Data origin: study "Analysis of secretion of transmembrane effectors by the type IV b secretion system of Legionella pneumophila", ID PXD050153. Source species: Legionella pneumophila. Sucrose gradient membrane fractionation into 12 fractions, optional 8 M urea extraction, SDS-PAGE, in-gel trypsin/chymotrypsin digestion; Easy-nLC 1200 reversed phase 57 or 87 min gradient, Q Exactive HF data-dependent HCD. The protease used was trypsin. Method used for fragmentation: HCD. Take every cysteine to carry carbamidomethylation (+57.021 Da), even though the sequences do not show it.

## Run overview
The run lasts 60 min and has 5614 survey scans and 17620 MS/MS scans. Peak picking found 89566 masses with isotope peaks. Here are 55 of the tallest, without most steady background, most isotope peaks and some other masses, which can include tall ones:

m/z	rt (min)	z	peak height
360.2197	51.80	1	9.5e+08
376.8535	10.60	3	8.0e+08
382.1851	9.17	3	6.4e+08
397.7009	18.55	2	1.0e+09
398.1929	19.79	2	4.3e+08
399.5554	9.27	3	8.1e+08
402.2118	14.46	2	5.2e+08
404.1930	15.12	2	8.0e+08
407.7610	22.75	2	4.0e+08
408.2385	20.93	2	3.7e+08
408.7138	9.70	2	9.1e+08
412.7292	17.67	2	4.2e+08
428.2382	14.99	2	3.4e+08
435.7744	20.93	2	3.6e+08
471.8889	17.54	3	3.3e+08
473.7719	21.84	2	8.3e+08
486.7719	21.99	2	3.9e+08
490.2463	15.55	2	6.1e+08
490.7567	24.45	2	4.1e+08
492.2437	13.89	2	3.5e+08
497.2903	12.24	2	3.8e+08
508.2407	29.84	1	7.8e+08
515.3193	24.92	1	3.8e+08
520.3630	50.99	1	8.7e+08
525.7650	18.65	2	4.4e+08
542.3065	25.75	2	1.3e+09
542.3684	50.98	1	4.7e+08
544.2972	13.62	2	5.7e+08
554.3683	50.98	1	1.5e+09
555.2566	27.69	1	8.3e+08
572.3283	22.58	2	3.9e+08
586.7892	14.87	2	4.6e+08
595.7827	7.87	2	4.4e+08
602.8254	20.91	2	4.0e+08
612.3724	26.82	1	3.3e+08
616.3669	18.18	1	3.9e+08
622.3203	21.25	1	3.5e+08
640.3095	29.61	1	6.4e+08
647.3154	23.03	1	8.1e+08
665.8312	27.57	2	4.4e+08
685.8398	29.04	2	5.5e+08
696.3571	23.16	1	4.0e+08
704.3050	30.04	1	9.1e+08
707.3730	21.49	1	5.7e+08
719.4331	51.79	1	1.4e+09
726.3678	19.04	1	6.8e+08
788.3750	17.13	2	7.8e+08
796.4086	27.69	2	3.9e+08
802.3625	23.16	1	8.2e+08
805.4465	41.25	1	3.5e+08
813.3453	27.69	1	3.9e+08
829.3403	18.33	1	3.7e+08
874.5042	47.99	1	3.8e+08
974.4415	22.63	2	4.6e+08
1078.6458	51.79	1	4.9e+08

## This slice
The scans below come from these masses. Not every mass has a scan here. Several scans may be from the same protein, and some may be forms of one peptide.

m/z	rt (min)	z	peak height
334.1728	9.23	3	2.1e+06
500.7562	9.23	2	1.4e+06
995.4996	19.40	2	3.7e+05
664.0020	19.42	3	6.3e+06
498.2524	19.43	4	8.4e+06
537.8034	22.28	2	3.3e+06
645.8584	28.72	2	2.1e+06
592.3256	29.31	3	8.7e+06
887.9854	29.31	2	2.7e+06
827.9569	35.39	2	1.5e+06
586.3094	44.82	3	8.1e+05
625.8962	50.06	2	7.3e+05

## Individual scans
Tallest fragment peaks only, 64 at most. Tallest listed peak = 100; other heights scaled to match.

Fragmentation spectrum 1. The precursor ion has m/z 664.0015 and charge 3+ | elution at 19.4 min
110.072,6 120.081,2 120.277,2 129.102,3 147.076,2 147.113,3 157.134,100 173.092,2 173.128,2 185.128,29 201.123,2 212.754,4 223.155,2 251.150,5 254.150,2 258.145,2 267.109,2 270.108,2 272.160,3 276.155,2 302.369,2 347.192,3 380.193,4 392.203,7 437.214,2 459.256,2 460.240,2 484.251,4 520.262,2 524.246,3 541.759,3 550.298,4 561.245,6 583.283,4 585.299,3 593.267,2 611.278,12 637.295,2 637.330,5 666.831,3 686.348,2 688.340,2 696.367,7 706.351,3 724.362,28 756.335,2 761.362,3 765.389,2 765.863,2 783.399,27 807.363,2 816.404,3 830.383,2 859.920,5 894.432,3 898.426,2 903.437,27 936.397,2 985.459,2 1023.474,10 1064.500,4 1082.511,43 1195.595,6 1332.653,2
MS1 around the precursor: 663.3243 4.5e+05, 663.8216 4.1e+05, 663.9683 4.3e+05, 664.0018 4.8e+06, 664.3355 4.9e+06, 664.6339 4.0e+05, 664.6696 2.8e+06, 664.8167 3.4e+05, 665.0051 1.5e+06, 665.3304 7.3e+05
Peak assignments: 157.134 = a2; 1082.511 = y10; 185.128 = b2; 783.399 = y7; 903.437 = y17++; 392.203 = y7++; 1195.595 = y11; 110.072 = imm. H; 859.920 = y16++; 251.150 = int HL; 484.251 = y4; 380.193 = int LEH; 1064.500 = y10-H2O; 541.759 = y10++; 894.432 = y17-H2O++; 272.160 = b3; 347.192 = y3; 816.404 = y15++; 129.102 = y1-H2O; 585.299 = y5; 147.113 = y1; 666.831 = y12++; 437.214 = int GLEH; 201.123 = int IS; 223.155 = int HL-CO; 267.109 = int EH; 765.389 = y7-H2O; 985.459 = y9; 1332.653 = y12; 686.348 = y6; 173.128 = int IS-CO; 637.295 = int PTTHAE; 258.145 = y2-H2O; 254.150 = b3-H2O; 898.426 = y8; 276.155 = y2
Sequence: AISSGLEHLPSDPTTHAEK
Probability: 0.99

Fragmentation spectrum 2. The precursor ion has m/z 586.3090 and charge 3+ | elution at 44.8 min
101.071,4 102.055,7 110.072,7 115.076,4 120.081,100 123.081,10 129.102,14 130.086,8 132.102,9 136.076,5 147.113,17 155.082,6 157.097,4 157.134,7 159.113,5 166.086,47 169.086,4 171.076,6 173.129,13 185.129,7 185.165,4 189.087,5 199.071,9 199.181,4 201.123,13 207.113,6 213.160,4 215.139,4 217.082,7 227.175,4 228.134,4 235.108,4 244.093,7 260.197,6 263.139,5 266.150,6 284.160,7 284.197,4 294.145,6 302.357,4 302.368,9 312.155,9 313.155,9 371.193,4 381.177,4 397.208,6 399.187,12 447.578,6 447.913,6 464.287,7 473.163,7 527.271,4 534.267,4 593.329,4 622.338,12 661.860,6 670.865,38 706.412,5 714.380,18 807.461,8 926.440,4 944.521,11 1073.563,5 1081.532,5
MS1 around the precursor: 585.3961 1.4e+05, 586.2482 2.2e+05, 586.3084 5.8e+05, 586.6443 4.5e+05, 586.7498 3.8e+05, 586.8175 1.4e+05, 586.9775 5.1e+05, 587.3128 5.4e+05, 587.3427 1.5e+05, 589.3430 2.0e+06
Peak assignments: 120.081 = imm. F; 670.865 = y12++; 714.380 = y13++; 147.113 = y1; 129.102 = y1-H2O; 173.129 = int SI-CO; 201.123 = int SI; 399.187 = b4-H2O; 622.338 = y11++; 944.521 = y8; 312.155 = b3-H2O; 199.071 = b2-H2O; 807.461 = y7; 130.086 = y1-NH3; 102.055 = a1; 464.287 = y4; 217.082 = b2; 110.072 = imm. H; 260.197 = y2; 155.082 = int PG; 661.860 = y12-H2O++; 397.208 = int PGLE; 189.087 = a2; 706.412 = y6; 1073.563 = y9; 215.139 = int TL; 593.329 = y5; 534.267 = int PGLEH
Sequence: ESISPGLEHTLEGFLK
Probability: 0.99

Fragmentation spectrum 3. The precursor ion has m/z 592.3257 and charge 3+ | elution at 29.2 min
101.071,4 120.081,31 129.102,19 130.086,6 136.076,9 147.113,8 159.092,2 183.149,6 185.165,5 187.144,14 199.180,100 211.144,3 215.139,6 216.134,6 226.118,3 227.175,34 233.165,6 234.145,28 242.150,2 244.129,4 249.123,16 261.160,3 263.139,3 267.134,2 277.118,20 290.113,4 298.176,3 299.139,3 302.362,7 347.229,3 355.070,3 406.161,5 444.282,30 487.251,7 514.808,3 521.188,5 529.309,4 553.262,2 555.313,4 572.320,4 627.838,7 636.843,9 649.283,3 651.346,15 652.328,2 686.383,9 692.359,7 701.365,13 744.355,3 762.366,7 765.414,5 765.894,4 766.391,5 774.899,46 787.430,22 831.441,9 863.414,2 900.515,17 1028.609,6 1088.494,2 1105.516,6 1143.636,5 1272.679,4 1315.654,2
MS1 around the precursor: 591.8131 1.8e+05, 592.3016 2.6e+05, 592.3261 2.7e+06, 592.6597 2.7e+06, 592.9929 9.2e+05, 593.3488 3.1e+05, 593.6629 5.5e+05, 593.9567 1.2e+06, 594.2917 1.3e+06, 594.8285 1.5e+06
Peak assignments: 199.180 = a2; 774.899 = y13++; 227.175 = b2; 120.081 = imm. F; 444.282 = y4; 234.145 = y2; 787.430 = y7; 277.118 = int FE; 129.102 = y1-H2O; 900.515 = y8; 249.123 = int FE-CO; 187.144 = int LT-CO; 701.365 = y12++; 831.441 = y14++; 686.383 = y6; 636.843 = y11++; 147.113 = y1; 692.359 = y12-H2O++; 627.838 = y11-H2O++; 233.165 = int LF-CO; 1028.609 = y9; 215.139 = int LT; 130.086 = y1-NH3; 183.149 = int PI-CO; 216.134 = y2-H2O; 766.391 = y13-NH3++; 1143.636 = y10; 521.188 = int FEED; 406.161 = int FEE; 101.071 = imm. Q; 572.320 = y10++; 1272.679 = y11; 765.894 = y13-H2O++; 244.129 = int DK; 555.313 = y5-NH3; 298.176 = int PIS; 226.118 = int QP; 211.144 = int PI; 261.160 = int LF; 514.808 = y9++; 347.229 = y3
Sequence: LLFEEDKLTNQPISK
Probability: 0.99

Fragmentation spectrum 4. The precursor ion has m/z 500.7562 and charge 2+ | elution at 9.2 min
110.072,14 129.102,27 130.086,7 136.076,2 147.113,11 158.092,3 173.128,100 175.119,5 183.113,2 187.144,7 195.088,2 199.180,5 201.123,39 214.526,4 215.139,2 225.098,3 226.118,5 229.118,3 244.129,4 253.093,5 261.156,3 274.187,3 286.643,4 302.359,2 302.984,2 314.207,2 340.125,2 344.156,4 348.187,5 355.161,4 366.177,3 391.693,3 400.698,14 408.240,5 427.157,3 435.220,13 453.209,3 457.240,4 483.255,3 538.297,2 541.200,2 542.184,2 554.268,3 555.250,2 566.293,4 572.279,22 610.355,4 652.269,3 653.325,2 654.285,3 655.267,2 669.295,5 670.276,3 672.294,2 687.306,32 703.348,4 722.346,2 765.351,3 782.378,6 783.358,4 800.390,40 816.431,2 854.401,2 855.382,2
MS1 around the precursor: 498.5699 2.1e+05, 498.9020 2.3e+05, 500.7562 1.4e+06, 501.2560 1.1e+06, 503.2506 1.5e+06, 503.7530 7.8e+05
Peak assignments: 173.128 = a2; 800.390 = y7; 201.123 = b2; 687.306 = y6; 129.102 = y1-H2O; 572.279 = y5; 400.698 = y7++; 110.072 = imm. H; 435.220 = y4; 147.113 = y1; 130.086 = y1-NH3; 782.378 = y7-H2O; 253.093 = int DH; 348.187 = y3; 669.295 = y6-H2O; 286.643 = y5++; 457.240 = y8++; 344.156 = y6++; 783.358 = y7-NH3; 244.129 = y2-NH3; 566.293 = b5; 453.209 = int IDHS; 366.177 = int IDH; 554.268 = y5-H2O; 225.098 = int HS; 261.156 = y2; 670.276 = y6-NH3; 229.118 = int ID; 427.157 = int DHSS; 391.693 = y7-H2O++; 340.125 = int DHS; 722.346 = b7-H2O; 183.113 = b2-H2O; 854.401 = b8; 314.207 = b3; 555.250 = y5-NH3; 653.325 = b6; 538.297 = a5
Sequence: SLIDHSSNK
Probability: 0.99

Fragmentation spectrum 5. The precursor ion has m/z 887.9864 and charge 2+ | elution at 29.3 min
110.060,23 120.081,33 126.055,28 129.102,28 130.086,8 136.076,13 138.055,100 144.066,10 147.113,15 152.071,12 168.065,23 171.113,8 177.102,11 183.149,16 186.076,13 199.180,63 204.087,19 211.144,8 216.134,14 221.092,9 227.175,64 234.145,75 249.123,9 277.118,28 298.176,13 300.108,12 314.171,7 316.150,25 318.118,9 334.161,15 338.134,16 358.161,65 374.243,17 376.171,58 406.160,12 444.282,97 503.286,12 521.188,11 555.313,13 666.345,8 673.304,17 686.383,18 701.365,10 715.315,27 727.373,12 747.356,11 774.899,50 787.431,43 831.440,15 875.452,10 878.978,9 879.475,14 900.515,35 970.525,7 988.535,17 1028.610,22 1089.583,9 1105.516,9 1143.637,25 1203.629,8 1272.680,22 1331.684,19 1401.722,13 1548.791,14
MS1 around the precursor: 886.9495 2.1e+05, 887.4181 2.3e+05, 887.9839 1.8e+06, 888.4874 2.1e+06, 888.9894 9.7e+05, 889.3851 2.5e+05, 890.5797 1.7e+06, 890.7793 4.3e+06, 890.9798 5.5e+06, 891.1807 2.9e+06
The same neutral mass as scan 3, at another charge and at about the same time. The peaks in common include scan 3's y7, y8, y9, y10, y11, y12++, y13++ and y14++.
Peak assignments: 444.282 = y4; 234.145 = y2; 227.175 = b2; 199.180 = a2; 774.899 = y13++; 787.431 = y7; 900.515 = y8; 120.081 = imm. F; 277.118 = int FE; 129.102 = y1-H2O; 1143.637 = y10; 1028.610 = y9; 1272.680 = y11; 1331.684 = b11; 686.383 = y6; 988.535 = b8; 374.243 = b3; 183.149 = int PI-CO; 147.113 = y1; 831.440 = y14++; 216.134 = y2-H2O; 1548.791 = y13; 879.475 = prec-NH3++; 1401.722 = y12; 298.176 = int PIS; 555.313 = y5-NH3; 406.160 = int FEE; 503.286 = b4; 521.188 = int FEED; 747.356 = b6; 701.365 = y12++; 875.452 = b7; 878.978 = prec-H2O++; 1089.583 = b9; 249.123 = int FE-CO; 130.086 = y1-NH3; 1203.629 = b10; 666.345 = b11++; 211.144 = int PI; 970.525 = b8-H2O
Sequence: LLFEEDKLTNQPISK
Probability: 0.99

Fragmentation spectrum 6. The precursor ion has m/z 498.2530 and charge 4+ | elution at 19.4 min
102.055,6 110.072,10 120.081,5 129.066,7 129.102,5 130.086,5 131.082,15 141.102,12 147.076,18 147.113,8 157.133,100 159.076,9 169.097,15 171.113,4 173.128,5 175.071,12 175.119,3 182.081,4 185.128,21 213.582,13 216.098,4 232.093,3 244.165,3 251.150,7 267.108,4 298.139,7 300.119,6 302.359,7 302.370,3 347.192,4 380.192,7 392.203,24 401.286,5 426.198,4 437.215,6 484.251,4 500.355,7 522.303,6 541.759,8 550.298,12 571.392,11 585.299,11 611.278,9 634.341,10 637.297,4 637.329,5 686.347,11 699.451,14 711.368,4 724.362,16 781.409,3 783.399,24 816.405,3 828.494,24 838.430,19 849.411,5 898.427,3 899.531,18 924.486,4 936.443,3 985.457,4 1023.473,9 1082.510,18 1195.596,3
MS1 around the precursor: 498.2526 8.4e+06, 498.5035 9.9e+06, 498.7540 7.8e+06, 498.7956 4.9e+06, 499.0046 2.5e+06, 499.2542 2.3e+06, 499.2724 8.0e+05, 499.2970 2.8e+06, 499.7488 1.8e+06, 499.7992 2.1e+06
Same neutral mass as scan 1, at another charge and at about the same time. Shared peaks include scan 1's y7, y7++, y8, y9, y10, y10++, y11 and y15++.
Peak assignments: 157.133 = a2; 392.203 = y7++; 783.399 = y7; 185.128 = b2; 147.076 = int SS-CO; 1082.510 = y10; 175.071 = int SS; 585.299 = y5; 686.347 = y6; 110.072 = imm. H; 541.759 = y10++; 147.113 = y1; 380.192 = int LEH; 251.150 = int HL; 437.215 = int GLEH; 300.119 = int PSD; 102.055 = imm. E; 129.102 = y1-H2O; 130.086 = y1-NH3; 637.297 = int PTTHAE; 171.113 = int GL; 484.251 = y4; 347.192 = y3; 985.457 = y9; 267.108 = int EH; 232.093 = int SSG; 816.405 = y15++; 898.427 = y8; 1195.596 = y11; 244.165 = a3
Sequence: AISSGLEHLPSDPTTHAEK
Probability: 0.99

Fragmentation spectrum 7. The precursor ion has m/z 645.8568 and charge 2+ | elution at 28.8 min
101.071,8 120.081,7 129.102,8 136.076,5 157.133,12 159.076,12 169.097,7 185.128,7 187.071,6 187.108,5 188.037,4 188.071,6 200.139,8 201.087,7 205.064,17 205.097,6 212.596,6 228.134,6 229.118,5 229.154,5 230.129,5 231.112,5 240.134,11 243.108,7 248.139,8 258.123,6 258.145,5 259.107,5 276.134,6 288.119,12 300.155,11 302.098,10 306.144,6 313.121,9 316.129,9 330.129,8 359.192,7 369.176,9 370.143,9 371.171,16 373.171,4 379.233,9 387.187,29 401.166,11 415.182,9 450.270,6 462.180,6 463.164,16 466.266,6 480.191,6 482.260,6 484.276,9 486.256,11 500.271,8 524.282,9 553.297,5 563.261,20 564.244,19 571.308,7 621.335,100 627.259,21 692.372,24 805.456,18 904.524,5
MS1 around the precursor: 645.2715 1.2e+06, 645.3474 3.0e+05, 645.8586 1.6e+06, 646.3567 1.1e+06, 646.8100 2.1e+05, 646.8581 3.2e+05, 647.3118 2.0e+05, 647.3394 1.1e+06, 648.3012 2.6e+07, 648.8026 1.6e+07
Peak assignments: no ion series assigned
Sequence: unidentified

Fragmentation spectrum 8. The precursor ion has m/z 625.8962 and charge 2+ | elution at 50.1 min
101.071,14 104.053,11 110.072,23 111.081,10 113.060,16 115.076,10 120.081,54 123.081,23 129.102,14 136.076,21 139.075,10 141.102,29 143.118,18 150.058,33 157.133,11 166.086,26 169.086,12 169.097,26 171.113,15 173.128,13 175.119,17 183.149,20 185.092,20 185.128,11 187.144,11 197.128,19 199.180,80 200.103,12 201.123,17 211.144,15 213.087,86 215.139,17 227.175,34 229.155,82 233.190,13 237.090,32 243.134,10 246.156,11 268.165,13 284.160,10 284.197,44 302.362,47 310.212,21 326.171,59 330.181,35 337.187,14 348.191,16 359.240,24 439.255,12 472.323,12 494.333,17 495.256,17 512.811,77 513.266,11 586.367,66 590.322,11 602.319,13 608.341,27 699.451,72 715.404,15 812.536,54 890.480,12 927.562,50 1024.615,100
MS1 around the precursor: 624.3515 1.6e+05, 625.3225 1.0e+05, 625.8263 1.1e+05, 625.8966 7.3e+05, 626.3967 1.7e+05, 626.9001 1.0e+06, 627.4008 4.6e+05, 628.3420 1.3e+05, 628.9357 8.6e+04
Peak assignments: 1024.615 = y9; 199.180 = a2; 512.811 = y9++; 699.451 = y6; 586.367 = y5; 326.171 = int LPD; 812.536 = y7; 927.562 = y8; 227.175 = b2; 359.240 = y3; 175.119 = y1; 439.255 = b4; 472.323 = y4; 246.156 = y2
Sequence: ILPDIINIIAR
Probability: 0.50
Alternative assignments: LLPDIINIIAR 0.50
Mass alone cannot separate the I and L versions.

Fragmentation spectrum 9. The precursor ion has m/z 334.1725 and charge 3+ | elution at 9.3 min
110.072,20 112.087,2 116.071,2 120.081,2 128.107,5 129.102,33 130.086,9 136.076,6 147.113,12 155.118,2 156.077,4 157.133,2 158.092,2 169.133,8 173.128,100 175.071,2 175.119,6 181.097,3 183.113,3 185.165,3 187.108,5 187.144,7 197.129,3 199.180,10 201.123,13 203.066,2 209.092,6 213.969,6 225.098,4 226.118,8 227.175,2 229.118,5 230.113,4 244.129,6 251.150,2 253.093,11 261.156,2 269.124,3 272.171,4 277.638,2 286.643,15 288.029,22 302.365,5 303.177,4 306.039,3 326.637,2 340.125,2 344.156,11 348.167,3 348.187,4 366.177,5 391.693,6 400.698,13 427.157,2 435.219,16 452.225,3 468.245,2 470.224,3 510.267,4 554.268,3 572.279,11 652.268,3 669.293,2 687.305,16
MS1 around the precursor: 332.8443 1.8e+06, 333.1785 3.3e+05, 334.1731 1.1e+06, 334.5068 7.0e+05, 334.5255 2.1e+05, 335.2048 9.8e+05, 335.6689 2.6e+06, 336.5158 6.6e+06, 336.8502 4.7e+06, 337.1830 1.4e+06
Same neutral mass as scan 4, at another charge and at about the same time. The peaks in common include scan 4's y2, y3, y4, y5, y5++, y6, y6++ and y7++.
Peak assignments: 173.128 = a2; 129.102 = y1-H2O; 110.072 = imm. H; 687.305 = y6; 435.219 = y4; 286.643 = y5++; 400.698 = y7++; 201.123 = b2; 147.113 = y1; 572.279 = y5; 253.093 = int DH; 344.156 = y6++; 199.180 = int LI-CO; 130.086 = y1-NH3; 391.693 = y7-H2O++; 244.129 = y2-NH3; 366.177 = int IDH; 229.118 = int ID; 348.187 = y3; 225.098 = int HS; 183.113 = b2-H2O; 554.268 = y5-H2O; 261.156 = y2; 340.125 = int DHS; 669.293 = y6-H2O; 427.157 = int DHSS; 277.638 = y5-H2O++; 227.175 = int LI; 175.071 = int SS
Sequence: SLIDHSSNK
Probability: 0.99

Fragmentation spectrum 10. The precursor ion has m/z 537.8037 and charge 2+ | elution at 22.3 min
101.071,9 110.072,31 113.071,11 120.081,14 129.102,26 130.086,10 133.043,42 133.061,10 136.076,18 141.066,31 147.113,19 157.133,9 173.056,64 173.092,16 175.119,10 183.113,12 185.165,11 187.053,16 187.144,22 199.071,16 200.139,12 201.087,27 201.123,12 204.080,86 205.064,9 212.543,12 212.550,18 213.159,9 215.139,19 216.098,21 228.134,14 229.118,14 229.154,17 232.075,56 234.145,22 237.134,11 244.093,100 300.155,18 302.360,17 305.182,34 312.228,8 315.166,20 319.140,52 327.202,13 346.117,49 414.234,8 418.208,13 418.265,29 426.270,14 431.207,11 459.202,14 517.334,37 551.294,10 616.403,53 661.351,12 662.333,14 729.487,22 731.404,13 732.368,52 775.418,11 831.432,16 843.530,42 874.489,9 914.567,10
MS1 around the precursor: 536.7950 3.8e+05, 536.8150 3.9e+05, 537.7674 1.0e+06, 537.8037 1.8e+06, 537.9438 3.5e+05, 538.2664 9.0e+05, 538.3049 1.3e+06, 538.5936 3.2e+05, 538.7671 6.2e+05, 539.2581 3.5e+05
Peak assignments: 204.080 = a2; 232.075 = b2; 616.403 = y6; 346.117 = b3; 843.530 = y8; 133.043 = a1; 517.334 = y5; 305.182 = y3; 418.265 = y4; 129.102 = y1-H2O; 729.487 = y7; 234.145 = y2; 147.113 = y1; 459.202 = b4; 426.270 = int NIVV; 327.202 = int NIV; 431.207 = a4; 914.567 = y9; 130.086 = y1-NH3; 312.228 = int IVV
Sequence: CANIVVIASK
Probability: 0.99

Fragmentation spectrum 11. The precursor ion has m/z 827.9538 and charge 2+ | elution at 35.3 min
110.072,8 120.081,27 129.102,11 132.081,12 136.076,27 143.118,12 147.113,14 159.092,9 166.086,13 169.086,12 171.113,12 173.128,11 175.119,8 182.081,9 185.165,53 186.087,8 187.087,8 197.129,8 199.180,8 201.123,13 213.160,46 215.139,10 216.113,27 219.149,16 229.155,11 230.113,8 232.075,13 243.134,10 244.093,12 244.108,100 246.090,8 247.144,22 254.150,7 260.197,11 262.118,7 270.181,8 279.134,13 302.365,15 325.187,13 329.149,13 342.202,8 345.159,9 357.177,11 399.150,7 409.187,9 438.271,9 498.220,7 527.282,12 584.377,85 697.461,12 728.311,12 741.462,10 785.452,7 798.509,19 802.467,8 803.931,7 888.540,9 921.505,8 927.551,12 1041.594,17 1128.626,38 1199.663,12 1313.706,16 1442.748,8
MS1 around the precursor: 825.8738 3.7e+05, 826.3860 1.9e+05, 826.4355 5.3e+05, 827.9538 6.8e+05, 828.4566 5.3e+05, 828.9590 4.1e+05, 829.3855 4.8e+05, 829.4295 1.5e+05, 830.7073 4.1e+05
Peak assignments: no ion series assigned
Sequence: no reliable match

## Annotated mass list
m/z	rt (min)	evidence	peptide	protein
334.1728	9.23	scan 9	SLIDHSSNK	ravN
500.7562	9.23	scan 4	SLIDHSSNK	ravN
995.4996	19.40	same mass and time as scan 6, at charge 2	AISSGLEHLPSDPTTHAEK	ravN
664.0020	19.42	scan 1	AISSGLEHLPSDPTTHAEK	ravN
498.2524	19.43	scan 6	AISSGLEHLPSDPTTHAEK	ravN
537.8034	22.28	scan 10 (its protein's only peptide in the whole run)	CANIVVIASK	Spermidine synthase (A0AAN5PHU6) (rests on one peptide)
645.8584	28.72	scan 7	unlabelled	-
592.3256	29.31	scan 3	LLFEEDKLTNQPISK	ravN
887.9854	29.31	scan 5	LLFEEDKLTNQPISK	ravN
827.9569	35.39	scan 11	unlabelled	-
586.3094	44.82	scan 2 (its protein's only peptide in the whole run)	ESISPGLEHTLEGFLK	Glycosyltransferase family 9 protein (A0AAN5PE31) (rests on one peptide)
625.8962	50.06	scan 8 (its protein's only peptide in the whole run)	ILPDIINIIAR (I or L uncertain)	Ankyrin repeats (3 copies) (A0AAN5TB35) (rests on one peptide)

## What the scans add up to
- Scans 1, 3, 4, 5, 6 and 9: 3 peptides of Dot/Icm T4SS effector RavN (ravN, A0AAN5PLA0). These scans cover residues 35-53 and 61-84 of its 212 residues.